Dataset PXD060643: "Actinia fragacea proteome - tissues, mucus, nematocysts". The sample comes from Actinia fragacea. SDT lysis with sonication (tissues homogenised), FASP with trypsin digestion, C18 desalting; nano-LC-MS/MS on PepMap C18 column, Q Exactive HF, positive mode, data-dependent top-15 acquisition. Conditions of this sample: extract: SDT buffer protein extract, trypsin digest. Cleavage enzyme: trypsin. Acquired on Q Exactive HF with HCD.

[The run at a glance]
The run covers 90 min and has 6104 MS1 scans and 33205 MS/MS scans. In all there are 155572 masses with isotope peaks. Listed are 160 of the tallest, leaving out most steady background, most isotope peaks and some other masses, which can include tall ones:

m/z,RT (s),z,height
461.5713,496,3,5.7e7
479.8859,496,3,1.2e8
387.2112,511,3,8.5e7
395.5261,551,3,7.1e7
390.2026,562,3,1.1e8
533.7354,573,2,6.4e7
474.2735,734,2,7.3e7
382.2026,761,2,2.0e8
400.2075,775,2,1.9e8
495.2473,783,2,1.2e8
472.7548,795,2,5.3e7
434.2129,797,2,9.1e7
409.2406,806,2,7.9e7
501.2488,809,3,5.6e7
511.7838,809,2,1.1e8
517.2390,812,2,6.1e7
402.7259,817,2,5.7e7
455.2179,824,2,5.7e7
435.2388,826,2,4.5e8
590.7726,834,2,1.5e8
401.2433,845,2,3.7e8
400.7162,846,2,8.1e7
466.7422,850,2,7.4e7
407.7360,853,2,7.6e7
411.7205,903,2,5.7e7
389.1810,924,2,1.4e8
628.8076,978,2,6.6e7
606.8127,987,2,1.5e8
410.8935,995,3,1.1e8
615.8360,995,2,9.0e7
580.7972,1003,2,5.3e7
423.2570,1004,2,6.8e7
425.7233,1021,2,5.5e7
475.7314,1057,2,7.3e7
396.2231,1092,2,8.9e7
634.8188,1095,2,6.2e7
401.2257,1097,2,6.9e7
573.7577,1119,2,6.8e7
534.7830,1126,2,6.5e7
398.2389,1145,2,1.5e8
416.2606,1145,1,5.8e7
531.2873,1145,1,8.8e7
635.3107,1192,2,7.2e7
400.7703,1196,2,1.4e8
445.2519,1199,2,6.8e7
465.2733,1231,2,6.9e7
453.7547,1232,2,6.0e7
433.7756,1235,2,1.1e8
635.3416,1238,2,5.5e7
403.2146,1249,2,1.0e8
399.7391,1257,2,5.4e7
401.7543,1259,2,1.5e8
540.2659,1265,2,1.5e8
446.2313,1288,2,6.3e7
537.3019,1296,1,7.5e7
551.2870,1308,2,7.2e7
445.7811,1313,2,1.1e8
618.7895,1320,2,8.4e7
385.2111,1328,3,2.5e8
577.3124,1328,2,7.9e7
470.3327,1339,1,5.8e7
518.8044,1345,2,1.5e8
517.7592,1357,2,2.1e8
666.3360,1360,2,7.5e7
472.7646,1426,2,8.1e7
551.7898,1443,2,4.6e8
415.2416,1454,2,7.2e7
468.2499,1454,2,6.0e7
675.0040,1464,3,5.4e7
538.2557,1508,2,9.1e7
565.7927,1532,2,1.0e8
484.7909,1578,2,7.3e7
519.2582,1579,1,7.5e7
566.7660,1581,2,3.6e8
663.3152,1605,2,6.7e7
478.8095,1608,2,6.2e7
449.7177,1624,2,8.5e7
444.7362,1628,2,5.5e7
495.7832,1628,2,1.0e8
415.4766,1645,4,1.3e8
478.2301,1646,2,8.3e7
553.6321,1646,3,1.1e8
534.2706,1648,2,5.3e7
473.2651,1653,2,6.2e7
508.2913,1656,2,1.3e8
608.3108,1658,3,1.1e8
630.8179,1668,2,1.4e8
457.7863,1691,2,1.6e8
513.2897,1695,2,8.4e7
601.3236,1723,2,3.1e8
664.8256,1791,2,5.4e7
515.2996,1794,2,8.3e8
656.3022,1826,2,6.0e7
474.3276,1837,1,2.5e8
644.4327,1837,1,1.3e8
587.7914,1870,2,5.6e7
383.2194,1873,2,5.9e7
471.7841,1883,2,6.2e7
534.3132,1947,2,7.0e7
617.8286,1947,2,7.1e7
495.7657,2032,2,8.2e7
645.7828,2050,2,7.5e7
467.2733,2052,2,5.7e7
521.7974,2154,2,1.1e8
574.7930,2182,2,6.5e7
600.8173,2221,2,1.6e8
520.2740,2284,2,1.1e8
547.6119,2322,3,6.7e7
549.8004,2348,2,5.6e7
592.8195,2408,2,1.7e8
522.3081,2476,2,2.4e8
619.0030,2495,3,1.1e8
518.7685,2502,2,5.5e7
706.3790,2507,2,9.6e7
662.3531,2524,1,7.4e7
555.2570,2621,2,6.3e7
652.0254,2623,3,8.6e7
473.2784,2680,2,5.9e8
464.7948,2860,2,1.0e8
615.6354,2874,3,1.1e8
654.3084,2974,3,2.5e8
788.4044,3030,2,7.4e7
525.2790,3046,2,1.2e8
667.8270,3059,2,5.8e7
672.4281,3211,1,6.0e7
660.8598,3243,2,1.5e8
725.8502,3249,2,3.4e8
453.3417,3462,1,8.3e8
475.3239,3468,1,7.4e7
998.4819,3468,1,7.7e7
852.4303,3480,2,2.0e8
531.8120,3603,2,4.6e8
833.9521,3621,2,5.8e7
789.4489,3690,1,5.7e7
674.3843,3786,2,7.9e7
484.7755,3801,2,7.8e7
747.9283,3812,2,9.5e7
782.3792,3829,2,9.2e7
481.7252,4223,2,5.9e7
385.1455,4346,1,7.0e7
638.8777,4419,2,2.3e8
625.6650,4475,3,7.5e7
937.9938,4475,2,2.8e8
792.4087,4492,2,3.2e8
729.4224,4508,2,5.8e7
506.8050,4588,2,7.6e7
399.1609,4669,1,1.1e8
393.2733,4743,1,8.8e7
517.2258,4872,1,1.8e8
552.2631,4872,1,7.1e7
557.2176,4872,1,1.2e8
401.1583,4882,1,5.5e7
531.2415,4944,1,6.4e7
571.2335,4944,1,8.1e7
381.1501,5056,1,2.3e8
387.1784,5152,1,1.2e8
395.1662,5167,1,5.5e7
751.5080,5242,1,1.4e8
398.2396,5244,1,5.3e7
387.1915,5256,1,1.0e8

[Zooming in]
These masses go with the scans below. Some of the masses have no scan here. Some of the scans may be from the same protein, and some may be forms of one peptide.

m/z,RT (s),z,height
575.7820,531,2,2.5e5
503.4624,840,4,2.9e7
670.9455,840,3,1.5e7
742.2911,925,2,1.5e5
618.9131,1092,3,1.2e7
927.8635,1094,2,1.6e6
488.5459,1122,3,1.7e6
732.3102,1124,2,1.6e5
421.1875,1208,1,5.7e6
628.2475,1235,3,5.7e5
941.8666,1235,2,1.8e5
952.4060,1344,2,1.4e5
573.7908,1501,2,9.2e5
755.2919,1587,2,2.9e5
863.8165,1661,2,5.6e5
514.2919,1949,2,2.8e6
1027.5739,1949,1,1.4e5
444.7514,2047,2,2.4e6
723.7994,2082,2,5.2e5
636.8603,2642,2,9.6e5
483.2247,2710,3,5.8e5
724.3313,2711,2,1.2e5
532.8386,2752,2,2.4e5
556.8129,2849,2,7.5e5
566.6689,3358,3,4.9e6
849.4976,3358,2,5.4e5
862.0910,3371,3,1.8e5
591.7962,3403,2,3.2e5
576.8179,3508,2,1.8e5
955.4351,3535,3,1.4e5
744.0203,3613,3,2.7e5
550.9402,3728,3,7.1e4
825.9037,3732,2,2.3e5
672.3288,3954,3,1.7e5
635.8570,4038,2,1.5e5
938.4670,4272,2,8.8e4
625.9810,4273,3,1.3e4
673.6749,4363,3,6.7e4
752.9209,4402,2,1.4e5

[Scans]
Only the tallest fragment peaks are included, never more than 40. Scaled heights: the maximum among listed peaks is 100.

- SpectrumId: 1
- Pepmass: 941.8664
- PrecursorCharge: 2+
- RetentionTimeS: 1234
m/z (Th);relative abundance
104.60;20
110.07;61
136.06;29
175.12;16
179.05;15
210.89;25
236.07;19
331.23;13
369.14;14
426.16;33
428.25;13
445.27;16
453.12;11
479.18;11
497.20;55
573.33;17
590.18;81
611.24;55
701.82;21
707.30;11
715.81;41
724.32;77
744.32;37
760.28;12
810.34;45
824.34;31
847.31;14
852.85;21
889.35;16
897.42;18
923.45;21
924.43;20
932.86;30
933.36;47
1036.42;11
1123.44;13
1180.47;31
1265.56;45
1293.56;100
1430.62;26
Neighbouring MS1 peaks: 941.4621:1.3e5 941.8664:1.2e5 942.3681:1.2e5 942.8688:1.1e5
Putative peptide: RGEGQSC(cam)NFSGLHGC(cam)GC(cam), 99%
Matched peaks: 110.07 -> immonium H; 179.05 -> y(1); 236.07 -> y(2); 453.12 -> y(4); 590.18 -> y(5); 707.30 -> b(13)-NH3²⁺; 715.81 -> b(13)²⁺; 744.32 -> b(14)²⁺; 760.28 -> y(7); 824.34 -> b(15)²⁺; 847.31 -> y(8); 852.85 -> b(16)²⁺; 889.35 -> b(8); 932.86 -> precursor-H2O²⁺; 933.36 -> precursor-NH3²⁺; 1036.42 -> b(9); 1180.47 -> b(11); 1265.56 -> a(12); 1293.56 -> b(12); 1430.62 -> b(13)

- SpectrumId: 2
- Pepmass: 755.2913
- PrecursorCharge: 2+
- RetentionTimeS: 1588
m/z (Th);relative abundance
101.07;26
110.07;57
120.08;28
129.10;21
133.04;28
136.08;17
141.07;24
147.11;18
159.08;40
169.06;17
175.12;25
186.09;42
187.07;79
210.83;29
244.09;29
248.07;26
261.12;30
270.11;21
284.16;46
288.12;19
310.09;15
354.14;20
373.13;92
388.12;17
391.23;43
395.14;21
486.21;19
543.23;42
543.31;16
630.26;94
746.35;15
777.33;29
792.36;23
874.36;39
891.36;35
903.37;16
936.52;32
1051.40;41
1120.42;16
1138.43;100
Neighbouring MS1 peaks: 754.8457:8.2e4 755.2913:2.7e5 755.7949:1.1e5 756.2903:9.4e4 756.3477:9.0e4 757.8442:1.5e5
Putative peptide: GEGQSC(cam)NFSGLHGC(cam), 99%
Matched peaks: 101.07 -> immonium Q; 110.07 -> immonium H; 120.08 -> immonium F; 133.04 -> immonium C(cam); 159.08 -> a(2); 169.06 -> b(2)-H2O; 186.09 -> int GQ; 187.07 -> b(2); 244.09 -> b(3); 248.07 -> int SC(cam); 354.14 -> b(4)-H2O; 373.13 -> y(3); 486.21 -> y(4); 543.23 -> y(5); 630.26 -> y(6); 777.33 -> y(7); 1051.40 -> y(9); 1138.43 -> y(10)

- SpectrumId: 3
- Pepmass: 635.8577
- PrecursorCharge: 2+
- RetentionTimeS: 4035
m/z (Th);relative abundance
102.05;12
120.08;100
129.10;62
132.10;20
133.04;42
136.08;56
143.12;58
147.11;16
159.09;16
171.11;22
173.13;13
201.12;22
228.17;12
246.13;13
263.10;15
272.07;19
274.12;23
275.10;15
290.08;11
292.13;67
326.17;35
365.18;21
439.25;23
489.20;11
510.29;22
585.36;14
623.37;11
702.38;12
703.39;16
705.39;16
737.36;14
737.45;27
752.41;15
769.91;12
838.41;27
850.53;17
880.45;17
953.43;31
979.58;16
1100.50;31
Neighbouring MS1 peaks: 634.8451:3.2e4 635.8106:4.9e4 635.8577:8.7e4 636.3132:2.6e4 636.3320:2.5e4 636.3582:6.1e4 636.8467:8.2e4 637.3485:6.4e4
Putative peptide: KVPLDIALEC(cam)L, 99%
Matched peaks: 102.05 -> immonium E; 132.10 -> y(1); 133.04 -> immonium C(cam); 228.17 -> b(2); 274.12 -> y(2)-H2O; 292.13 -> y(2); 737.45 -> b(7); 850.53 -> b(8); 979.58 -> b(9)

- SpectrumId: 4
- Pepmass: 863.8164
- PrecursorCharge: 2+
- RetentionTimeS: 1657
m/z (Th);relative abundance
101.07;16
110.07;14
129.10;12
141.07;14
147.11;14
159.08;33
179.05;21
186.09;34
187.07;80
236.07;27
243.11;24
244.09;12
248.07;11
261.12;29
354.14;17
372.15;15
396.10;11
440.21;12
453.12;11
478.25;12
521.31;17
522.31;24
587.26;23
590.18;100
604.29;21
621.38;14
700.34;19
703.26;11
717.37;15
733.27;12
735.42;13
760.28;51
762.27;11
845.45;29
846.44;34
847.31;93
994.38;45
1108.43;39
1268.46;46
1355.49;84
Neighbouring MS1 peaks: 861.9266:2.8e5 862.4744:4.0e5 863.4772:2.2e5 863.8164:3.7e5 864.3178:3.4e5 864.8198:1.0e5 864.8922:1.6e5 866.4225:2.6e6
Against scan 1, this peptide measures about 156.10 Da lighter. Recurring here: that scan's y(1), y(2), y(4), y(5), y(7) and y(8).
Putative peptide: GEGQSC(cam)NFSGLHGC(cam)GC(cam), 99%
Matched peaks: 101.07 -> immonium Q; 110.07 -> immonium H; 159.08 -> a(2); 179.05 -> y(1); 186.09 -> int GQ; 187.07 -> b(2); 236.07 -> y(2); 244.09 -> b(3); 248.07 -> int SC(cam); 354.14 -> b(4)-H2O; 372.15 -> b(4); 396.10 -> y(3); 453.12 -> y(4); 590.18 -> y(5); 703.26 -> y(6); 760.28 -> y(7); 762.27 -> y(14)-NH3²⁺; 847.31 -> y(8); 994.38 -> y(9); 1108.43 -> y(10); 1268.46 -> y(11); 1355.49 -> y(12)

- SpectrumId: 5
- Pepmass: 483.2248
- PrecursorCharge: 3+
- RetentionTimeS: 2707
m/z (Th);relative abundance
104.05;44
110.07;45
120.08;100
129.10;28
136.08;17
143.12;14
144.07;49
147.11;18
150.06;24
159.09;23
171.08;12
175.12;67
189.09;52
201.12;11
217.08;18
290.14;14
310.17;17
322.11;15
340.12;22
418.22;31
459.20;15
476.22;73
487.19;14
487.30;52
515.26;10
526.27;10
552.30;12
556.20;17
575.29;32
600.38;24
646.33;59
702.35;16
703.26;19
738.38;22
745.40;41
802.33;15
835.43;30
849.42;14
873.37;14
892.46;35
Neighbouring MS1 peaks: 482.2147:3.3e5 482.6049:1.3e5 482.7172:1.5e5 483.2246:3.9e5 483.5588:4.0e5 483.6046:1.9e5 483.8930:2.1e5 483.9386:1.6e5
Putative peptide: DTSDHFVAVWDR, 99%
Matched peaks: 110.07 -> immonium H; 120.08 -> immonium F; 159.09 -> immonium W; 175.12 -> y(1); 189.09 -> a(2); 217.08 -> b(2); 290.14 -> y(2); 322.11 -> int SDH-H2O; 340.12 -> int SDH; 459.20 -> y(3)-NH3; 476.22 -> y(3); 487.19 -> int SDHF; 515.26 -> y(8)²⁺; 556.20 -> b(5); 575.29 -> y(4); 646.33 -> y(5); 703.26 -> b(6); 745.40 -> y(6); 802.33 -> b(7); 873.37 -> b(8); 892.46 -> y(7)

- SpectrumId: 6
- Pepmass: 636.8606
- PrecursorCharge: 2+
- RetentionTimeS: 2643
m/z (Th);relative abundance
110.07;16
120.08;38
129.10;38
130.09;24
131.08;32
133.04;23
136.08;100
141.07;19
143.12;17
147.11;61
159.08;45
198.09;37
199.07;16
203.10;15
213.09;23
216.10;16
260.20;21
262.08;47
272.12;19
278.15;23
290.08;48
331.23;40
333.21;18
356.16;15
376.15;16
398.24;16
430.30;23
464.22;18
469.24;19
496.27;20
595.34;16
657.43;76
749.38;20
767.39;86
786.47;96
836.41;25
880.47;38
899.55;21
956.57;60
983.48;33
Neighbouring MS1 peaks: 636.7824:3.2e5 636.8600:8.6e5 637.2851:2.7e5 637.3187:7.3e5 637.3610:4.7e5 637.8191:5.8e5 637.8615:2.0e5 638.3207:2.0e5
Putative peptide: GTGTGLEGGIVALK, 99%
Matched peaks: 129.10 -> y(1)-H2O; 130.09 -> y(1)-NH3; 131.08 -> a(2); 141.07 -> b(2)-H2O; 147.11 -> y(1); 159.08 -> b(2); 198.09 -> b(3)-H2O; 216.10 -> b(3); 260.20 -> y(2); 331.23 -> y(3); 356.16 -> b(5)-H2O; 430.30 -> y(4); 469.24 -> b(6)-H2O; 657.43 -> y(7); 786.47 -> y(8); 899.55 -> y(9); 956.57 -> y(10)

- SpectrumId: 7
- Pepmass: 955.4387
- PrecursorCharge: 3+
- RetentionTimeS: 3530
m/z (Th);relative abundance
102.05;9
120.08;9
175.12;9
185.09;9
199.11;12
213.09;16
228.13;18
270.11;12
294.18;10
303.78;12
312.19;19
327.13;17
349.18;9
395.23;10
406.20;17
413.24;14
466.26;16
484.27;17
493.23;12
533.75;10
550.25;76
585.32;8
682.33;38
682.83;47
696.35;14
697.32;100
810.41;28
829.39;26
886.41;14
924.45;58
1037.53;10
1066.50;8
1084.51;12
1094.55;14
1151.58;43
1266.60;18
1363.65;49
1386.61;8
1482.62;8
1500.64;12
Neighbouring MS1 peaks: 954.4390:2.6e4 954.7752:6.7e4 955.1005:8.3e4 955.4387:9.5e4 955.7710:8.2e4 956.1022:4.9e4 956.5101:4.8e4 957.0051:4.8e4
Putative peptide: TPITATEDGPTEGDNPDGGLNIFGSGSSR isolated at M+2, 90%; alternatively TPITATEDGPTEGDN(deam)PDGGLNIFGSGSSR isolated at M+1, 5%
Matched peaks (first sequence): 102.05 -> immonium E; 120.08 -> immonium F; 175.12 -> y(1); 185.09 -> int PD-CO; 199.11 -> b(2); 213.09 -> int PD; 228.13 -> int LN; 270.11 -> int DGP; 294.18 -> b(3)-H2O; 312.19 -> b(3); 327.13 -> int DNP; 349.18 -> y(3); 395.23 -> b(4)-H2O; 406.20 -> y(4); 413.24 -> b(4); 466.26 -> b(5)-H2O; 484.27 -> b(5); 493.23 -> y(5); 550.25 -> y(6); 585.32 -> b(6); 682.33 -> y(14)²⁺; 682.83 -> y(14)²⁺ iso1; 696.35 -> b(7)-H2O; 697.32 -> y(7); 810.41 -> y(8); 829.39 -> b(8); 886.41 -> b(9); 924.45 -> y(9); 1037.53 -> y(10); 1066.50 -> b(11)-H2O; 1084.51 -> b(11); 1094.55 -> y(11); 1151.58 -> y(12); 1266.60 -> y(13); 1363.65 -> y(14); 1482.62 -> b(15)-NH3

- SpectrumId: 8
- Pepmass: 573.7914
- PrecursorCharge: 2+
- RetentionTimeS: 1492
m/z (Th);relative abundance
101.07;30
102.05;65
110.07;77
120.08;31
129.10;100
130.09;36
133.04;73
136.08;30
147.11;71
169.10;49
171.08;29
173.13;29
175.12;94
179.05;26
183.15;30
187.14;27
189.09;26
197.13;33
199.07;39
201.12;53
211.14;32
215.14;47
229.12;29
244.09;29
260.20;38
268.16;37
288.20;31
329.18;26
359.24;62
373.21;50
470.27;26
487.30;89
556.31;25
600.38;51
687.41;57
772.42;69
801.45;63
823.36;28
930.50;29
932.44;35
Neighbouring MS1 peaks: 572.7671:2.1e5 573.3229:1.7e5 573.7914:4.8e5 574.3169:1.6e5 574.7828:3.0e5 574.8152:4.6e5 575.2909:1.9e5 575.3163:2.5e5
Putative peptide: ESENSLQALR, 99%
Matched peaks: 101.07 -> immonium Q; 102.05 -> a(1); 175.12 -> y(1); 189.09 -> a(2); 199.07 -> b(2)-H2O; 288.20 -> y(2); 329.18 -> int SLQ; 359.24 -> y(3); 470.27 -> y(4)-NH3; 487.30 -> y(4); 600.38 -> y(5); 687.41 -> y(6); 801.45 -> y(7); 930.50 -> y(8)

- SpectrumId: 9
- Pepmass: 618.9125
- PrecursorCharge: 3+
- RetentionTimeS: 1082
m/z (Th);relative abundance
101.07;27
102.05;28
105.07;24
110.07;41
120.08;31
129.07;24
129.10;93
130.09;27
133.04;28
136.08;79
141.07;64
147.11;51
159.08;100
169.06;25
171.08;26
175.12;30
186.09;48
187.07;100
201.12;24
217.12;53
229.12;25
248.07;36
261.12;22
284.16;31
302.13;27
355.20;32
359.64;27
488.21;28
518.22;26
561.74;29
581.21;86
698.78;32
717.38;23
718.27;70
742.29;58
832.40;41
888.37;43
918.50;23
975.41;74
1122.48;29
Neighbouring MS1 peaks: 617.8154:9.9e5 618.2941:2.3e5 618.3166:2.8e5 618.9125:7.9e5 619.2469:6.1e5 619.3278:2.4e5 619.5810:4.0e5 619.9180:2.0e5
Relative to scan 4, the neutral mass is about 128.10 Da heavier. The peaks in common include that scan's b(2). Shifted by that mass: that scan's y(4) to 581.21 (y(5) here), y(5) to 718.27 (y(6) here), y(7) to 888.37 (y(8) here), y(8) to 975.41 (y(9) here), y(9) to 1122.48 (y(10) here).
Putative peptide: GEGQSC(cam)NFSGLHGC(cam)GC(cam)K, 99%
Matched peaks: 101.07 -> immonium Q; 102.05 -> immonium E; 110.07 -> immonium H; 120.08 -> immonium F; 129.10 -> y(1)-H2O; 130.09 -> y(1)-NH3; 133.04 -> immonium C(cam); 147.11 -> y(1); 159.08 -> a(2); 169.06 -> b(2)-H2O; 186.09 -> int GQ; 187.07 -> b(2); 248.07 -> int SC(cam); 359.64 -> y(6)²⁺; 488.21 -> y(9)²⁺; 561.74 -> y(10)²⁺; 581.21 -> y(5); 698.78 -> y(12)²⁺; 718.27 -> y(6); 742.29 -> y(13)²⁺; 888.37 -> y(8); 975.41 -> y(9); 1122.48 -> y(10)

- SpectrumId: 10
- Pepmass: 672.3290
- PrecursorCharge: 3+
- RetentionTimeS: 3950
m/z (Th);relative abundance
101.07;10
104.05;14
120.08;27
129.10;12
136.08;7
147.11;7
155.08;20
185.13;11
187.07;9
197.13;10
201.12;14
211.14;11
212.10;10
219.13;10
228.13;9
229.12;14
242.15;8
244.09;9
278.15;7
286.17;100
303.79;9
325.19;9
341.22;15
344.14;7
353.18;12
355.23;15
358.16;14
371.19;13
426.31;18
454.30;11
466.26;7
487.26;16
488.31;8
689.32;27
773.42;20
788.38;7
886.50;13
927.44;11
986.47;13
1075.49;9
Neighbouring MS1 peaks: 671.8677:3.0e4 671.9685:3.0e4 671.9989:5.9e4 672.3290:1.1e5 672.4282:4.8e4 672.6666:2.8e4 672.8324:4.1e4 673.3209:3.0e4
Putative peptide: DAVQALNNLADTVSDTPNR isolated at M+1, 40%; alternatively DAVQALN(deam)NLADTVSDTPNR, 25%; alternatively DAVQALNN(deam)LADTVSDTPNR, 20%
Matched peaks (first sequence): 101.07 -> immonium Q; 187.07 -> b(2); 487.26 -> y(4); 689.32 -> y(6); 788.38 -> y(7); 1075.49 -> y(10)

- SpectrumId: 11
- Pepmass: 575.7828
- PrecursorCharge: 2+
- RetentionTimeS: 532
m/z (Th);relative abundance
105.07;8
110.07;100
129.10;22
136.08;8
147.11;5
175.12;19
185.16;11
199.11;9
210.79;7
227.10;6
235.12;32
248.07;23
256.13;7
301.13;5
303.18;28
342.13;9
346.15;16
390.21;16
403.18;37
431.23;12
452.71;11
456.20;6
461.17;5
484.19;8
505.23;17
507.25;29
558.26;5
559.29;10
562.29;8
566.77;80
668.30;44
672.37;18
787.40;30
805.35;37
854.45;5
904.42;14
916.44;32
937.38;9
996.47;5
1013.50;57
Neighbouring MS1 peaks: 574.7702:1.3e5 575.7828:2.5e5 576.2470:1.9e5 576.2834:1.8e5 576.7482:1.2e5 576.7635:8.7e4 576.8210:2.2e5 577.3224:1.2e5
Putative peptide: HPEDLQAANR, 99%
Matched peaks: 110.07 -> immonium H; 175.12 -> y(1); 199.11 -> int PE-CO; 227.10 -> int PE; 235.12 -> b(2); 342.13 -> int PED; 346.15 -> b(3)-H2O; 431.23 -> y(4); 461.17 -> b(4)-H2O; 507.25 -> y(9)²⁺; 559.29 -> y(5); 566.77 -> precursor-H2O²⁺; 672.37 -> y(6); 787.40 -> y(7); 916.44 -> y(8); 996.47 -> y(9)-NH3; 1013.50 -> y(9)

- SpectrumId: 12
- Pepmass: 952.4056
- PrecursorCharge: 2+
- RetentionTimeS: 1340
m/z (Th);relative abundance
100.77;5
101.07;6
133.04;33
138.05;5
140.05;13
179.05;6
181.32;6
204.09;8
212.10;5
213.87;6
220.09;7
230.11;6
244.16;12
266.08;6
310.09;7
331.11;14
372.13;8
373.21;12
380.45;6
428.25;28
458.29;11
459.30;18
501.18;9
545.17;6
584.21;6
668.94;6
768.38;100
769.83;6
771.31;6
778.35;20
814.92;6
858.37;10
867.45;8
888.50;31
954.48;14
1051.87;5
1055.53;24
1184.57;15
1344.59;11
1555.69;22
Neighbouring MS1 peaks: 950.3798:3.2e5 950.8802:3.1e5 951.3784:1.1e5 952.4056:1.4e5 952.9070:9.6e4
Putative peptide: STC(cam)PNC(cam)ETSVPNEPSPK, 99%
Matched peaks: 133.04 -> immonium C(cam); 212.10 -> int PN; 244.16 -> y(2); 331.11 -> b(3)-H2O; 372.13 -> int C(cam)PN; 428.25 -> y(4); 768.38 -> y(7); 769.83 -> y(14)-NH3²⁺; 778.35 -> y(14)²⁺; 858.37 -> y(15)²⁺; 867.45 -> y(8); 954.48 -> y(9); 1055.53 -> y(10); 1184.57 -> y(11); 1344.59 -> y(12); 1555.69 -> y(14)

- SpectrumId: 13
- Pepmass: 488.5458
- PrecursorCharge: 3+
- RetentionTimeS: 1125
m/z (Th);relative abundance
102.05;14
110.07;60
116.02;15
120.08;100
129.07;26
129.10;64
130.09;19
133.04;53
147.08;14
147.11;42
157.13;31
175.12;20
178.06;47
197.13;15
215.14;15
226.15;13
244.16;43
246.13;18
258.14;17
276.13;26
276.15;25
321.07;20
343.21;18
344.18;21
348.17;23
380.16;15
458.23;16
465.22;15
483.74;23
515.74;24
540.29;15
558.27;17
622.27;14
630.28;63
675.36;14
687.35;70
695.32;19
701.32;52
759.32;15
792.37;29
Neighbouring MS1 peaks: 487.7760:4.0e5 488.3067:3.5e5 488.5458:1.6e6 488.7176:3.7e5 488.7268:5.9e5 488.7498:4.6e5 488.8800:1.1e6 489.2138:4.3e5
Putative peptide: C(cam)C(cam)LTGLHM(ox)C(cam)APK, 99%
Matched peaks: 110.07 -> immonium H; 129.10 -> y(1)-H2O; 130.09 -> y(1)-NH3; 133.04 -> a(1); 147.11 -> y(1); 226.15 -> y(2)-H2O; 244.16 -> y(2); 321.07 -> b(2); 348.17 -> y(6)-CH4SO²⁺; 380.16 -> y(6)²⁺; 465.22 -> y(8)²⁺; 483.74 -> y(9)-CH4SO²⁺; 515.74 -> y(9)²⁺; 558.27 -> y(5)-CH4SO; 622.27 -> y(5); 695.32 -> y(6)-CH4SO; 759.32 -> y(6)

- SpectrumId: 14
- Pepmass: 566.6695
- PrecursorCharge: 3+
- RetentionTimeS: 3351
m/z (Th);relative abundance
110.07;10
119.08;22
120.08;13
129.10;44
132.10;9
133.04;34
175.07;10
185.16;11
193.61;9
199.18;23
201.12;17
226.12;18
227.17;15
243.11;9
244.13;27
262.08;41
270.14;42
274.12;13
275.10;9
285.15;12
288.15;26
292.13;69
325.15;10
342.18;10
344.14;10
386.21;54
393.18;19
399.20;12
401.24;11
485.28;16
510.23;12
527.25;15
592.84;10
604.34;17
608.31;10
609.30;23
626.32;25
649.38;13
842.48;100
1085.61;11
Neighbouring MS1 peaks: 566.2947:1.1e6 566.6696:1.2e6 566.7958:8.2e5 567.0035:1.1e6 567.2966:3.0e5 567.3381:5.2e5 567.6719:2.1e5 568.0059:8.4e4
Putative peptide: SSLIIVDKPFIVPGGR, 99%
Matched peaks: 120.08 -> immonium F; 175.07 -> b(2); 193.61 -> y(4)²⁺; 270.14 -> b(3)-H2O; 288.15 -> b(3); 386.21 -> y(4); 401.24 -> b(4); 485.28 -> y(5); 592.84 -> y(11)²⁺; 649.38 -> y(12)²⁺; 842.48 -> y(8); 1085.61 -> y(10)

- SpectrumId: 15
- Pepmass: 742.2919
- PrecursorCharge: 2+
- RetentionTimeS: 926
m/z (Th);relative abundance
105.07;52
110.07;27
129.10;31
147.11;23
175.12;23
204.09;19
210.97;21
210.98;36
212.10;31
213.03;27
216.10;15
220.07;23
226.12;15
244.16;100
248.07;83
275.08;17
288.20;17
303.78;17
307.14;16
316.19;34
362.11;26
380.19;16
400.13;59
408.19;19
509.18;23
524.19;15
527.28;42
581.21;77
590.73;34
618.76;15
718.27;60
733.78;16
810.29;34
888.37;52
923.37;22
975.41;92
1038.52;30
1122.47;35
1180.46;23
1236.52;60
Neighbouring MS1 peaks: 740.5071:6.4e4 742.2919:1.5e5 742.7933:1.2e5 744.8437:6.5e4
Relative to scan 9, the neutral mass is about 371.15 Da lighter. Shared peaks include scan 9's y(1), y(5), y(6), y(8), y(9) and y(10).
Putative peptide: SC(cam)NFSGLHGC(cam)GC(cam)K, 99%
Matched peaks: 110.07 -> immonium H; 129.10 -> y(1)-H2O; 147.11 -> y(1); 220.07 -> a(2); 248.07 -> b(2); 275.08 -> int C(cam)N; 307.14 -> y(2); 362.11 -> b(3); 509.18 -> b(4); 524.19 -> y(4); 581.21 -> y(5); 618.76 -> y(11)²⁺; 718.27 -> y(6); 733.78 -> precursor-NH3²⁺; 888.37 -> y(8); 975.41 -> y(9); 1122.47 -> y(10); 1236.52 -> y(11)

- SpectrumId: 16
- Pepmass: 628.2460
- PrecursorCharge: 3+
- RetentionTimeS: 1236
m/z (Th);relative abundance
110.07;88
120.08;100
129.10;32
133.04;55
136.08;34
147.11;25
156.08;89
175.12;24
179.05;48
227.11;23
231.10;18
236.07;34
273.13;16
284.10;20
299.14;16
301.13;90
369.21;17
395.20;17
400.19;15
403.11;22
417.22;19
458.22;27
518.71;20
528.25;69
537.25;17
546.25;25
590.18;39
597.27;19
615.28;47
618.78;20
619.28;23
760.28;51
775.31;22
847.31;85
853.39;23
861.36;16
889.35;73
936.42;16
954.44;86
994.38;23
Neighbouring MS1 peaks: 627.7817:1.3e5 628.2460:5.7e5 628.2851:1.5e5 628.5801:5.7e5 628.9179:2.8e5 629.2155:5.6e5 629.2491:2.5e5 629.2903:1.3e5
Same neutral mass as scan 1, at another charge and at about the same time. The peaks in common include that scan's b(8), y(1), y(2), y(5), y(7) and y(8).
Putative peptide: RGEGQSC(cam)NFSGLHGC(cam)GC(cam), 99%
Matched peaks: 110.07 -> immonium H; 120.08 -> immonium F; 133.04 -> immonium C(cam); 179.05 -> y(1); 236.07 -> y(2); 299.14 -> b(6)-H2O²⁺; 395.20 -> int SGLH; 400.19 -> b(4); 518.71 -> b(9)²⁺; 528.25 -> b(5); 590.18 -> y(5); 597.27 -> b(6)-H2O; 615.28 -> b(6); 760.28 -> y(7); 775.31 -> b(7); 847.31 -> y(8); 861.36 -> a(8); 889.35 -> b(8); 994.38 -> y(9)

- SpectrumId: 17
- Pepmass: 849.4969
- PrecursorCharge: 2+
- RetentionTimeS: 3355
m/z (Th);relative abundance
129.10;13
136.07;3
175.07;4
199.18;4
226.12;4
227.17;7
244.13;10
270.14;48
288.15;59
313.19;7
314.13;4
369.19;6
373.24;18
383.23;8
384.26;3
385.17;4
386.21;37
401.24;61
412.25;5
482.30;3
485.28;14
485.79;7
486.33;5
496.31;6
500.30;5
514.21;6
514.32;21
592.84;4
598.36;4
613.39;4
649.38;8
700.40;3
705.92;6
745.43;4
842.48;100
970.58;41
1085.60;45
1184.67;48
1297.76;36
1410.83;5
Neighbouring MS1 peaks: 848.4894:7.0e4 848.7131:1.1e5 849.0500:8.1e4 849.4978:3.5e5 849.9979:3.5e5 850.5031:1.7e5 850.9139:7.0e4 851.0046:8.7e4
The same neutral mass as scan 14, at another charge and at about the same time. Shared peaks include that scan's b(3), b(4), y(4), y(5), y(8), y(10), y(11)²⁺ and y(12)²⁺.
Putative peptide: SSLIIVDKPFIVPGGR, 99%
Matched peaks: 175.07 -> b(2); 199.18 -> int LI-CO; 227.17 -> int LI; 244.13 -> int DK; 270.14 -> b(3)-H2O; 288.15 -> b(3); 369.19 -> y(4)-NH3; 373.24 -> a(4); 383.23 -> b(4)-H2O; 386.21 -> y(4); 401.24 -> b(4); 485.28 -> y(5); 485.79 -> y(9)²⁺; 486.33 -> a(5); 496.31 -> b(5)-H2O; 514.32 -> b(5); 592.84 -> y(11)²⁺; 598.36 -> y(6); 613.39 -> b(6); 649.38 -> y(12)²⁺; 705.92 -> y(13)²⁺; 745.43 -> y(7); 842.48 -> y(8); 970.58 -> y(9); 1085.60 -> y(10); 1184.67 -> y(11); 1297.76 -> y(12); 1410.83 -> y(13)

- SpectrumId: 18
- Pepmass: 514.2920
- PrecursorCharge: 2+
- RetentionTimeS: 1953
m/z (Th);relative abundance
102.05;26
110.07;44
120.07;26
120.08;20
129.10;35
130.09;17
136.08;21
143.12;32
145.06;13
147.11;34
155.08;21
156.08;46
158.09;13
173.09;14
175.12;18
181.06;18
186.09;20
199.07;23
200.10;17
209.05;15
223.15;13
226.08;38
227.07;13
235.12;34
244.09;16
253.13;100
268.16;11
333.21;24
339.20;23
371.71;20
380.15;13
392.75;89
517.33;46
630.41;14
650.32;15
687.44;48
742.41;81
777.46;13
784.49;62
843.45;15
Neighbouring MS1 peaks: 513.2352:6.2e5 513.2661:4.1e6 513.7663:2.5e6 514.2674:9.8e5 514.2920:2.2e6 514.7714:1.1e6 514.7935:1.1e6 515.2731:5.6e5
Putative peptide: ENPGIAISVK, 99%
Matched peaks: 102.05 -> a(1); 129.10 -> y(1)-H2O; 130.09 -> y(1)-NH3; 147.11 -> y(1); 226.08 -> b(2)-H2O; 227.07 -> b(2)-NH3; 244.09 -> b(2); 268.16 -> int PGI; 333.21 -> y(3); 339.20 -> int PGIA; 380.15 -> b(4)-H2O; 392.75 -> y(8)²⁺; 517.33 -> y(5); 630.41 -> y(6); 687.44 -> y(7); 784.49 -> y(8)

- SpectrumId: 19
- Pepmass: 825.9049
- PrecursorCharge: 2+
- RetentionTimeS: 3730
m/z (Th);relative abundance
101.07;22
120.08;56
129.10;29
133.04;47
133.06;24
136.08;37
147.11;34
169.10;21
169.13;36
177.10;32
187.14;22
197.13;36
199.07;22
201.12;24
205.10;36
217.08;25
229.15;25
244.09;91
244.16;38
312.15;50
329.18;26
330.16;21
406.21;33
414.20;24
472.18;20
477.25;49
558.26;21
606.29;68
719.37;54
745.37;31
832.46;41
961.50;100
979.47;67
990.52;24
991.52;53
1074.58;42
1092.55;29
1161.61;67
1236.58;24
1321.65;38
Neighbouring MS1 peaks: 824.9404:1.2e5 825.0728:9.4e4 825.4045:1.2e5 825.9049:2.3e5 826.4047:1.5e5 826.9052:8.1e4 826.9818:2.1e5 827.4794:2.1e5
Putative peptide: ESLC(cam)SLELIEAC(cam)VK, 99%
Matched peaks: 129.10 -> y(1)-H2O; 133.04 -> immonium C(cam); 147.11 -> y(1); 199.07 -> b(2)-H2O; 201.12 -> int SL; 217.08 -> b(2); 229.15 -> y(2)-NH3; 312.15 -> b(3)-H2O; 330.16 -> b(3); 406.21 -> y(3); 472.18 -> b(4)-H2O; 477.25 -> y(4); 606.29 -> y(5); 719.37 -> y(6); 832.46 -> y(7); 961.50 -> y(8); 1074.58 -> y(9); 1161.61 -> y(10); 1321.65 -> y(11)

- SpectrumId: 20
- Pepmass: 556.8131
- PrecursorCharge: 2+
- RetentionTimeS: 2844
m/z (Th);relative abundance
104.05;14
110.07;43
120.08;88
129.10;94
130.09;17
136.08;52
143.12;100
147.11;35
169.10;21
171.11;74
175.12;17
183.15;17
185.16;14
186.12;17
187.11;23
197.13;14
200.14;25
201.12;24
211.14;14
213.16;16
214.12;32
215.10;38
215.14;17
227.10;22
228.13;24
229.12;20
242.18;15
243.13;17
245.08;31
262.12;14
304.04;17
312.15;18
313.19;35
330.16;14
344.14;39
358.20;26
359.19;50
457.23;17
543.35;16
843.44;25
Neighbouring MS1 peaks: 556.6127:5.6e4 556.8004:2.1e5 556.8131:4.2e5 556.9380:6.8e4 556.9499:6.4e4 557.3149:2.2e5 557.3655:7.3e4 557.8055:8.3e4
Putative peptide: VDVLEVVPDK, 40%
Matched peaks: 129.10 -> y(1)-H2O; 130.09 -> y(1)-NH3; 147.11 -> y(1); 187.11 -> a(2); 215.10 -> b(2); 359.19 -> y(3)

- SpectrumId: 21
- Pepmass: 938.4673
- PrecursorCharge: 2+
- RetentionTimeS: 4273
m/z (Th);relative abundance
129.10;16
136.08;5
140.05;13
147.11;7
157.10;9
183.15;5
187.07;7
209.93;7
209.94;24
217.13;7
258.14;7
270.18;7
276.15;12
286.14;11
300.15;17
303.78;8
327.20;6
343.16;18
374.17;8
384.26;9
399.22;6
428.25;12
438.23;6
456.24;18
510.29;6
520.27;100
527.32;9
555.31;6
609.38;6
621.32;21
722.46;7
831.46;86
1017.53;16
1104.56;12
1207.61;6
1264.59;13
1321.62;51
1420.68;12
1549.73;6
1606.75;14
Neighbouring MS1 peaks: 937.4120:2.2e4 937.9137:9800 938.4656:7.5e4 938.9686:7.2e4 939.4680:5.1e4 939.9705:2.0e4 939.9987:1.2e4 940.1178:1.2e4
Putative peptide: GVIGEVGC(cam)SWPLTPFEK, 99%
Matched peaks: 129.10 -> a(2); 147.11 -> y(1); 157.10 -> b(2); 187.07 -> int GE; 258.14 -> y(2)-H2O; 270.18 -> b(3); 276.15 -> y(2); 286.14 -> int GEV; 300.15 -> int IGE; 327.20 -> b(4); 343.16 -> int GEVG; 374.17 -> int PFE; 399.22 -> int VIGE; 428.25 -> a(5); 438.23 -> b(5)-H2O; 456.24 -> b(5); 520.27 -> y(4); 527.32 -> a(6); 555.31 -> b(6); 621.32 -> y(5); 831.46 -> y(7); 1017.53 -> y(8); 1104.56 -> y(9); 1264.59 -> y(10); 1321.62 -> y(11); 1420.68 -> y(12); 1549.73 -> y(13); 1606.75 -> y(14)

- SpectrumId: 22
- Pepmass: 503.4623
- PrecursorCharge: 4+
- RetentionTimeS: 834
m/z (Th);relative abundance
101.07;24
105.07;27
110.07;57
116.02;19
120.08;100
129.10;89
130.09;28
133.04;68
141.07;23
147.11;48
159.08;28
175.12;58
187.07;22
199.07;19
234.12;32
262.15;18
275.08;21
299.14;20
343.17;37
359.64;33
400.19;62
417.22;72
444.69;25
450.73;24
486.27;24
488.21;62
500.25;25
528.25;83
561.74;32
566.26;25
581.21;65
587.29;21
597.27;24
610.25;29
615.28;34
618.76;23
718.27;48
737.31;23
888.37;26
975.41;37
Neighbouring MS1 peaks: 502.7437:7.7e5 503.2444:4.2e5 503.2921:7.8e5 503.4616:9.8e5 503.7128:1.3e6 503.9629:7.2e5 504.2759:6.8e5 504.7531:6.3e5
Compared with scan 1, the neutral mass is about 128.10 Da heavier. Shifted by that mass: that scan's y(4) to 581.21 (y(5) here), y(5) to 718.27 (y(6) here), y(7) to 888.37 (y(8) here), y(8) to 975.41 (y(9) here).
Putative peptide: RGEGQSC(cam)NFSGLHGC(cam)GC(cam)K, 99%
Matched peaks: 101.07 -> immonium Q; 110.07 -> immonium H; 120.08 -> immonium F; 129.10 -> y(1)-H2O; 130.09 -> y(1)-NH3; 133.04 -> immonium C(cam); 147.11 -> y(1); 159.08 -> int GE-CO; 187.07 -> int GE; 275.08 -> int C(cam)N; 299.14 -> b(6)-H2O²⁺; 343.17 -> b(3); 359.64 -> y(6)²⁺; 400.19 -> b(4); 444.69 -> y(8)²⁺; 488.21 -> y(9)²⁺; 500.25 -> a(5); 528.25 -> b(5); 561.74 -> y(10)²⁺; 581.21 -> y(5); 587.29 -> a(6); 597.27 -> b(6)-H2O; 610.25 -> y(11)-NH3²⁺; 615.28 -> b(6); 618.76 -> y(11)²⁺; 718.27 -> y(6); 888.37 -> y(8); 975.41 -> y(9)

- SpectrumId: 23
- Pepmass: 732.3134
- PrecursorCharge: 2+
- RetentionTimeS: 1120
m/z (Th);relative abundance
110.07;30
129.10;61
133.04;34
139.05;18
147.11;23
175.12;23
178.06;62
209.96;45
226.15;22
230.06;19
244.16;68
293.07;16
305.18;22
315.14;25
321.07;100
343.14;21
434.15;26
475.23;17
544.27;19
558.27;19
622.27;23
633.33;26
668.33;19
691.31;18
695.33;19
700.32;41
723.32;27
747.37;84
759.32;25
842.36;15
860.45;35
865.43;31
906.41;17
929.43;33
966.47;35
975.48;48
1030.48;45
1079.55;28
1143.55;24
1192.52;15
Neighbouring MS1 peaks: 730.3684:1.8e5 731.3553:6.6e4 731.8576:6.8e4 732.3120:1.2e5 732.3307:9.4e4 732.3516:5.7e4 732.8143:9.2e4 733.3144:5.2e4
The same neutral mass as scan 13, at another charge and at about the same time. Shared peaks include that scan's b(2), y(1), y(2), y(5) and y(6).
Putative peptide: C(cam)C(cam)LTGLHM(ox)C(cam)APK, 99%
Matched peaks: 110.07 -> immonium H; 129.10 -> y(1)-H2O; 133.04 -> a(1); 147.11 -> y(1); 226.15 -> y(2)-H2O; 244.16 -> y(2); 293.07 -> a(2); 321.07 -> b(2); 434.15 -> b(3); 475.23 -> y(4); 558.27 -> y(5)-CH4SO; 622.27 -> y(5); 695.33 -> y(6)-CH4SO; 700.32 -> precursor-CH4SO²⁺; 759.32 -> y(6); 842.36 -> b(7); 865.43 -> y(8)-CH4SO; 929.43 -> y(8); 966.47 -> y(9)-CH4SO; 1030.48 -> y(9); 1079.55 -> y(10)-CH4SO; 1143.55 -> y(10)

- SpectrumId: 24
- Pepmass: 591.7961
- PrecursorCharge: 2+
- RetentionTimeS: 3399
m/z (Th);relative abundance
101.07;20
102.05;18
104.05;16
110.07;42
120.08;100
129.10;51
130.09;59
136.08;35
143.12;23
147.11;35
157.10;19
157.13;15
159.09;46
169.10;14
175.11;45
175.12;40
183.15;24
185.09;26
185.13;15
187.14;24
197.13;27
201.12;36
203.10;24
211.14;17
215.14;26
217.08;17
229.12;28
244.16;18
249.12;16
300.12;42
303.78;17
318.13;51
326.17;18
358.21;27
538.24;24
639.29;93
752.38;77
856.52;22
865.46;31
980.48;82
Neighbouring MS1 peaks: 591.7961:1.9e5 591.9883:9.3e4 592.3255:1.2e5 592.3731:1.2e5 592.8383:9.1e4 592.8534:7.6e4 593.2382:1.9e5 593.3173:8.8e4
Putative peptide: TTDLLTMMTR, 99%
Matched peaks: 104.05 -> immonium M; 175.11 -> a(2); 175.12 -> y(1); 185.09 -> b(2)-H2O; 187.14 -> int LT-CO; 197.13 -> int LT-H2O; 201.12 -> int DL-CO; 203.10 -> b(2); 215.14 -> int LT; 217.08 -> int TD; 229.12 -> int DL; 300.12 -> b(3)-H2O; 318.13 -> b(3); 538.24 -> y(4); 639.29 -> y(5); 752.38 -> y(6); 865.46 -> y(7); 980.48 -> y(8)

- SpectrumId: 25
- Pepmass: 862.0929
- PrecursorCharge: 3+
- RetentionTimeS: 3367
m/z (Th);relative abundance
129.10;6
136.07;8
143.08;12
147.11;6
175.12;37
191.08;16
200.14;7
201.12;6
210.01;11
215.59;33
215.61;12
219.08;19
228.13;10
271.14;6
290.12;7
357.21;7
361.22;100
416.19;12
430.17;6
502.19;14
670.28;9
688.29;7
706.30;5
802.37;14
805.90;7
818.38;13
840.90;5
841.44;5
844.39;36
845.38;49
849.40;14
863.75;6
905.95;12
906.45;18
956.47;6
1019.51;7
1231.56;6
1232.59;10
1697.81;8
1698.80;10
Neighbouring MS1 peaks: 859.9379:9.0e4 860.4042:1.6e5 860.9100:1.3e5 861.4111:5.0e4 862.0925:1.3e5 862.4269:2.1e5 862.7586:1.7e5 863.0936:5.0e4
Putative peptide: SMATGVNIISGTGYYLDHTQSAAVK, 90%
Matched peaks: 129.10 -> y(1)-H2O; 136.07 -> immonium Y; 147.11 -> y(1); 191.08 -> a(2); 219.08 -> b(2); 271.14 -> int GVN; 290.12 -> b(3); 430.17 -> b(5)-H2O; 805.90 -> y(15)²⁺; 840.90 -> y(16)-NH3²⁺; 841.44 -> y(8); 849.40 -> y(16)²⁺; 905.95 -> y(17)²⁺; 906.45 -> y(17)²⁺ iso1; 956.47 -> y(9); 1019.51 -> y(19)²⁺; 1697.81 -> y(16); 1698.80 -> y(16) iso1

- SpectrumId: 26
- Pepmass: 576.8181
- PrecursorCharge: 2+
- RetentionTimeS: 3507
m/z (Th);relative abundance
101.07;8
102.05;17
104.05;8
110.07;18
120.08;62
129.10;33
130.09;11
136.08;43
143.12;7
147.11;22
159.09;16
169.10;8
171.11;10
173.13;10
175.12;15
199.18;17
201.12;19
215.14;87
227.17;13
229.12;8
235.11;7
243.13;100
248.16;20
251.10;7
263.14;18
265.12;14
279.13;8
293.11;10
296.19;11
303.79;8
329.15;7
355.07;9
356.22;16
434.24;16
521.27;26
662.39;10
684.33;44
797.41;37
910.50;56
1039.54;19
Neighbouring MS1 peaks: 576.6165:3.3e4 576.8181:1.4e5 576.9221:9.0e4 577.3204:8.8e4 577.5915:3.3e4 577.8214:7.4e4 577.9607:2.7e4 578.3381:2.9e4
Putative peptide: IELLYSWTK, 99%
Matched peaks: 102.05 -> immonium E; 129.10 -> y(1)-H2O; 130.09 -> y(1)-NH3; 136.08 -> immonium Y; 147.11 -> y(1); 159.09 -> immonium W; 199.18 -> int LL-CO; 215.14 -> a(2); 227.17 -> int LL; 243.13 -> b(2); 248.16 -> y(2); 251.10 -> int YS; 356.22 -> b(3); 434.24 -> y(3); 521.27 -> y(4); 684.33 -> y(5); 797.41 -> y(6); 910.50 -> y(7); 1039.54 -> y(8)

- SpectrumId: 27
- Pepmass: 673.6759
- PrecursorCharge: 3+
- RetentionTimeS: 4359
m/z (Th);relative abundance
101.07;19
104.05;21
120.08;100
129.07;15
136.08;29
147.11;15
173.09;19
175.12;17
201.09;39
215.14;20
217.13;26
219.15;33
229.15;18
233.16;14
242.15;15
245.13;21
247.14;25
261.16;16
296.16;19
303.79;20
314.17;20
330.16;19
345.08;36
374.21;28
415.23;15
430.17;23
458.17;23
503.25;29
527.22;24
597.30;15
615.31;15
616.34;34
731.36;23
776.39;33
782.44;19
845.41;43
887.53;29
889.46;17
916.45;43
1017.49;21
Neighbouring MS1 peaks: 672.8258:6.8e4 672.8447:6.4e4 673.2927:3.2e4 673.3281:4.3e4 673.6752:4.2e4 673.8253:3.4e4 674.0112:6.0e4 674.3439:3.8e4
Putative peptide: EAIFATLQQTANDLEAQR, 99%
Matched peaks: 101.07 -> immonium Q; 120.08 -> immonium F; 173.09 -> a(2); 175.12 -> y(1); 201.09 -> b(2); 215.14 -> int TL; 233.16 -> int IF-CO; 242.15 -> int LQ; 261.16 -> int IF; 296.16 -> b(3)-H2O; 314.17 -> b(3); 374.21 -> y(3); 503.25 -> y(4); 615.31 -> b(6)-H2O; 616.34 -> y(5); 731.36 -> y(6); 845.41 -> y(7); 916.45 -> y(8); 1017.49 -> y(9)

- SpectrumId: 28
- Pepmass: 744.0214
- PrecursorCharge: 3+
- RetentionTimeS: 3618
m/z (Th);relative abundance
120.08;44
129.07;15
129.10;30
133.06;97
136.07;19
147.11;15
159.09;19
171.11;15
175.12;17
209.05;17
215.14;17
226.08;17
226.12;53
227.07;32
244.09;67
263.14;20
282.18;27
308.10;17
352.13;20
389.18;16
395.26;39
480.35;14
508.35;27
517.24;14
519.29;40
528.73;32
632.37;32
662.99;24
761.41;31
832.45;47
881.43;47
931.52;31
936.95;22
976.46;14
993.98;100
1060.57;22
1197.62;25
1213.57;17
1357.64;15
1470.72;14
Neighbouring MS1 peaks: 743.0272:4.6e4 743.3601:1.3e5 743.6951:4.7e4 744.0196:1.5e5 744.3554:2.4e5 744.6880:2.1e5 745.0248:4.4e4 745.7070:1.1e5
Putative peptide: DQPQYQLC(cam)HEVAEISGSIR, 99%
Matched peaks: 136.07 -> immonium Y; 171.11 -> int VA; 175.12 -> y(1); 226.08 -> b(2)-H2O; 226.12 -> int QP; 227.07 -> b(2)-NH3; 244.09 -> b(2); 389.18 -> int PQY; 517.24 -> int QPQY; 519.29 -> y(5); 632.37 -> y(6); 662.99 -> y(17)³⁺; 761.41 -> y(7); 832.45 -> y(8); 881.43 -> y(15)²⁺; 931.52 -> y(9); 936.95 -> y(16)-NH3²⁺; 993.98 -> y(17)²⁺; 1060.57 -> y(10); 1197.62 -> y(11); 1357.64 -> y(12); 1470.72 -> y(13)

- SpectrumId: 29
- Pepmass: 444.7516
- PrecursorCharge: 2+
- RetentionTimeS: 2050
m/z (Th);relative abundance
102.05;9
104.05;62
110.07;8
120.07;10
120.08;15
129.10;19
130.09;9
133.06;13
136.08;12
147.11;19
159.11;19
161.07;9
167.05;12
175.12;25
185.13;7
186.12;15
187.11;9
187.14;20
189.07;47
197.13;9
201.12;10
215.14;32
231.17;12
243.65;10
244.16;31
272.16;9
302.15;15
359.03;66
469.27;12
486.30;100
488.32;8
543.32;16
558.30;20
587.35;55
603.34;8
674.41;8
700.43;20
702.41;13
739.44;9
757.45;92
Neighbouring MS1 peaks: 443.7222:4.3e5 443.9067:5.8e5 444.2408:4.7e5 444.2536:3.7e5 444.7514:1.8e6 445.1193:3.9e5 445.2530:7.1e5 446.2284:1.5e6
Putative peptide: MGLTPTLR, 99%
Matched peaks: 104.05 -> immonium M; 161.07 -> a(2); 175.12 -> y(1); 187.14 -> int LT-CO; 189.07 -> b(2); 197.13 -> int LT-H2O; 215.14 -> int LT; 243.65 -> y(4)²⁺; 272.16 -> int GLT; 302.15 -> b(3); 469.27 -> y(4)-NH3; 486.30 -> y(4); 587.35 -> y(5); 700.43 -> y(6); 739.44 -> y(7)-H2O; 757.45 -> y(7)

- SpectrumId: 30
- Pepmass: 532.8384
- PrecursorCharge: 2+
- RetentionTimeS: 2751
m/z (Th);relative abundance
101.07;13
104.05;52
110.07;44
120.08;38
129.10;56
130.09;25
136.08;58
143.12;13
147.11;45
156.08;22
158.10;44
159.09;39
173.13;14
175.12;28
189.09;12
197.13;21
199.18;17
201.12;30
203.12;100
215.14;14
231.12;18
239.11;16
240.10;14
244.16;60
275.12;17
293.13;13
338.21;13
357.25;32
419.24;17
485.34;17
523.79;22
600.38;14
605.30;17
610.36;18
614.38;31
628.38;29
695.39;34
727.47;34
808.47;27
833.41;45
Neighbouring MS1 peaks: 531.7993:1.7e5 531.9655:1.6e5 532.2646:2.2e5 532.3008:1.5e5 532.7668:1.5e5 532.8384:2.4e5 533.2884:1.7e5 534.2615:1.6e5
Putative peptide: (pyro)-QILLEKPIK, 99%
Matched peaks: 101.07 -> immonium Q; 129.10 -> y(1)-H2O; 130.09 -> y(1)-NH3; 147.11 -> y(1); 197.13 -> a(2); 338.21 -> b(3); 357.25 -> y(3); 485.34 -> y(4); 614.38 -> y(5); 727.47 -> y(6)

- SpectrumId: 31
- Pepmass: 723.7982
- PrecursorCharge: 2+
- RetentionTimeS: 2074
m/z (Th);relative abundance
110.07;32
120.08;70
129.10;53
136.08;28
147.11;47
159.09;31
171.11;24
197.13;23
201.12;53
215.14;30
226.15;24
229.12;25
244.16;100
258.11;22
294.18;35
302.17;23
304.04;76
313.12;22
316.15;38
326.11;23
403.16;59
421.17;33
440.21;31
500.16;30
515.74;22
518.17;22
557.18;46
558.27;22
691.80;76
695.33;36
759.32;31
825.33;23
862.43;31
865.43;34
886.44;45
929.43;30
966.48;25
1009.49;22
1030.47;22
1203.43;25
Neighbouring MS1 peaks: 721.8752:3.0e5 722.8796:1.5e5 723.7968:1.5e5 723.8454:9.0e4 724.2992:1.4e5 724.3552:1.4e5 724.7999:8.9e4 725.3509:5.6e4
Relative to scan 23, this peptide measures about 17.03 Da lighter. Shared peaks include scan 23's y(1), y(2), y(6), y(8) and y(9). Moved by the same mass: that scan's b(2) to 304.04, b(7) to 825.33.
Putative peptide: C(pyrocam)C(cam)LTGLHM(ox)C(cam)APK, 90%
Matched peaks: 110.07 -> immonium H; 129.10 -> y(1)-H2O; 147.11 -> y(1); 226.15 -> y(2)-H2O; 244.16 -> y(2); 304.04 -> b(2); 500.16 -> b(4)-H2O; 515.74 -> y(9)²⁺; 518.17 -> b(4); 557.18 -> b(5)-H2O; 558.27 -> y(5)-CH4SO; 691.80 -> precursor-CH4SO²⁺; 695.33 -> y(6)-CH4SO; 759.32 -> y(6); 825.33 -> b(7); 865.43 -> y(8)-CH4SO; 929.43 -> y(8); 966.48 -> y(9)-CH4SO; 1030.47 -> y(9); 1203.43 -> b(10)

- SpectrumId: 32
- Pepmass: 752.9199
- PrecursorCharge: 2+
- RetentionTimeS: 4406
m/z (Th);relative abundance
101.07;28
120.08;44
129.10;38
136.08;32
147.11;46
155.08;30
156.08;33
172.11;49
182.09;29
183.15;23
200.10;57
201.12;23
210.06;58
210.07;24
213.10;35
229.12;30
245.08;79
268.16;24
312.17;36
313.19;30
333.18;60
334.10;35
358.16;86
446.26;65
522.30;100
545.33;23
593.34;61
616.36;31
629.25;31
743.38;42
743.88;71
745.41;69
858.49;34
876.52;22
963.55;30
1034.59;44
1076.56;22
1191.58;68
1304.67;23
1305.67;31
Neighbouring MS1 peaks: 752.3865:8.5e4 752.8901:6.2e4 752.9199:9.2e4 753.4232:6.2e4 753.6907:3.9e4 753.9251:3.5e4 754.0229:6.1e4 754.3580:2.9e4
Putative peptide: EDIIASGLIAPIVGH, 99%
Matched peaks: 156.08 -> y(1); 213.10 -> y(2); 245.08 -> b(2); 312.17 -> y(3); 358.16 -> b(3); 522.30 -> y(5); 593.34 -> y(6); 876.52 -> y(9); 963.55 -> y(10); 1034.59 -> y(11)

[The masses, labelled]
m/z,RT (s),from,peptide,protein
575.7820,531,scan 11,HPEDLQAANR,ADP-ribosylation factor-binding protein GGA2-like (A0A6P8ICM4)
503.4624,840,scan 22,RGEGQSC(cam)NFSGLHGC(cam)GC(cam)K,Uncharacterized protein LOC116296194 (A0A6P8HUF2)
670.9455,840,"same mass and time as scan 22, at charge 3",RGEGQSC(cam)NFSGLHGC(cam)GC(cam)K,Uncharacterized protein LOC116296194 (A0A6P8HUF2)
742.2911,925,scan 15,SC(cam)NFSGLHGC(cam)GC(cam)K,Uncharacterized protein LOC116296194 (A0A6P8HUF2)
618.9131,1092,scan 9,GEGQSC(cam)NFSGLHGC(cam)GC(cam)K,Uncharacterized protein LOC116296194 (A0A6P8HUF2)
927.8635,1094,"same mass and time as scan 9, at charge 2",GEGQSC(cam)NFSGLHGC(cam)GC(cam)K,Uncharacterized protein LOC116296194 (A0A6P8HUF2)
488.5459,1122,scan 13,C(cam)C(cam)LTGLHM(ox)C(cam)APK,Uncharacterized protein LOC116296194 (A0A6P8HUF2)
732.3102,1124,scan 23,C(cam)C(cam)LTGLHM(ox)C(cam)APK,Uncharacterized protein LOC116296194 (A0A6P8HUF2)
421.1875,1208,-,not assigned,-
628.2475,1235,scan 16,RGEGQSC(cam)NFSGLHGC(cam)GC(cam),Uncharacterized protein LOC116296194 (A0A6P8HUF2)
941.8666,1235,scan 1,RGEGQSC(cam)NFSGLHGC(cam)GC(cam),Uncharacterized protein LOC116296194 (A0A6P8HUF2)
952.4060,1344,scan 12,STC(cam)PNC(cam)ETSVPNEPSPK,LOW QUALITY PROTEIN: sodium/hydrogen exchanger 10-like (A0A6P8H7G4)
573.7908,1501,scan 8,ESENSLQALR,Tektin (A0A6P8IQK1)
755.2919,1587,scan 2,GEGQSC(cam)NFSGLHGC(cam),Uncharacterized protein LOC116296194 (A0A6P8HUF2)
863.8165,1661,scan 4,GEGQSC(cam)NFSGLHGC(cam)GC(cam),Uncharacterized protein LOC116296194 (A0A6P8HUF2)
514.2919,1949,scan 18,ENPGIAISVK,LOW QUALITY PROTEIN: sodium/hydrogen exchanger 10-like (A0A6P8H7G4)
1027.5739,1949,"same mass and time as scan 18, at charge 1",ENPGIAISVK,LOW QUALITY PROTEIN: sodium/hydrogen exchanger 10-like (A0A6P8H7G4)
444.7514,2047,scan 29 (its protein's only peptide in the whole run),MGLTPTLR,ribose-5-phosphate isomerase (A0A6P8IW83) (rests on one peptide)
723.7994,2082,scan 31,C(pyrocam)C(cam)LTGLHM(ox)C(cam)APK,Uncharacterized protein LOC116296194 (A0A6P8HUF2)
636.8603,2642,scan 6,GTGTGLEGGIVALK,D-lactate dehydrogenase (cytochrome) (A0A6P8GY31)
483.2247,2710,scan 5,DTSDHFVAVWDR,ADP-ribosylation factor-binding protein GGA2-like (A0A6P8ICM4)
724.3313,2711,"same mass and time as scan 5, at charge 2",DTSDHFVAVWDR,ADP-ribosylation factor-binding protein GGA2-like (A0A6P8ICM4)
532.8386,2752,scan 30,(pyro)-QILLEKPIK,Ras GTPase-activating protein-binding protein 1-like (A0A6P8I1S4)
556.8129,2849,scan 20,VDVLEVVPDK (only a guess),"Glycine--tRNA ligase (A0A6P8H396), if the peptide is right"
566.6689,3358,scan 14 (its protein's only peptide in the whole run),SSLIIVDKPFIVPGGR,Trehalase (A0A6P8H9K1) (rests on one peptide)
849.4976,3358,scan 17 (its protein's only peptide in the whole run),SSLIIVDKPFIVPGGR,Trehalase (A0A6P8H9K1) (rests on one peptide)
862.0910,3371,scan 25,SMATGVNIISGTGYYLDHTQSAAVK,Phosphotriesterase-related protein-like (A0A6P8H7Q8)
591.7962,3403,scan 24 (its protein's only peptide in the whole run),TTDLLTMMTR,Caspase-3-like isoform X1 (A0A6P8IR53) (rests on one peptide)
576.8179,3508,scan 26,IELLYSWTK,ADP-ribosylation factor-binding protein GGA2-like (A0A6P8ICM4)
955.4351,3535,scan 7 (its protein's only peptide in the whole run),TPITATEDGPTEGDNPDGGLNIFGSGSSR isolated at M+2,Caspase-3-like isoform X1 (A0A6P8IR53) (rests on one peptide)
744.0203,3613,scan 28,DQPQYQLC(cam)HEVAEISGSIR,Tektin (A0A6P8IQK1)
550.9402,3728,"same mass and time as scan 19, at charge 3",ESLC(cam)SLELIEAC(cam)VK,ADP-ribosylation factor-binding protein GGA2-like (A0A6P8ICM4)
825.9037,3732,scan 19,ESLC(cam)SLELIEAC(cam)VK,ADP-ribosylation factor-binding protein GGA2-like (A0A6P8ICM4)
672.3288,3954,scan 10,DAVQALNNLADTVSDTPNR isolated at M+1 (uncertain),LOW QUALITY PROTEIN: sodium/hydrogen exchanger 10-like (A0A6P8H7G4)
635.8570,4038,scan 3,KVPLDIALEC(cam)L,Tektin (A0A6P8IQK1)
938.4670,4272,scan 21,GVIGEVGC(cam)SWPLTPFEK,Phosphotriesterase-related protein-like (A0A6P8H7Q8)
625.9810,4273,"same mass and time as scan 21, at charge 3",GVIGEVGC(cam)SWPLTPFEK,Phosphotriesterase-related protein-like (A0A6P8H7Q8)
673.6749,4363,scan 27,EAIFATLQQTANDLEAQR,Tektin (A0A6P8IQK1)
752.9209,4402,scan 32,EDIIASGLIAPIVGH,D-lactate dehydrogenase (cytochrome) (A0A6P8GY31)

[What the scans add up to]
- Scans 1, 2, 4, 9, 13, 15, 16, 22, 23 and 31: 7 peptides of Uncharacterized protein LOC116296194 (LOC116296194, A0A6P8HUF2, Actinia tenebrosa). These scans cover residues 43-72 of its 103 residues.
- Scans 3, 8, 27 and 28: 4 peptides of Tektin (LOC116303882, A0A6P8IQK1, Actinia tenebrosa). These scans cover residues 107-117, 241-258, 332-350 and 358-367 of its 485 residues.
- Scans 5, 11, 19 and 26: 4 peptides of ADP-ribosylation factor-binding protein GGA2-like (LOC116298437, A0A6P8ICM4, Actinia tenebrosa). These scans cover residues 20-31, 57-70, 111-119 and 181-190 of its 737 residues.
- Scans 6 and 32: 2 peptides of D-lactate dehydrogenase (cytochrome) (LOC116286728, A0A6P8GY31, Actinia tenebrosa). These scans cover residues 107-120 and 258-272 of its 360 residues.
- Scans 7 and 24: 2 peptides of Caspase-3-like isoform X1 (LOC116303938, A0A6P8IR53, Actinia tenebrosa). These scans cover residues 127-155 and 358-367 of its 411 residues.
- Scans 10, 12 and 18: 3 peptides of LOW QUALITY PROTEIN: sodium/hydrogen exchanger 10-like (LOC116286335, A0A6P8H7G4, Actinia tenebrosa). These scans cover residues 496-512, 545-563 and 740-749 of its 1164 residues.
- Scans 21 and 25: 2 peptides of Phosphotriesterase-related protein-like (LOC116288814, A0A6P8H7Q8, Actinia tenebrosa). These scans cover residues 115-139 and 166-182 of its 350 residues.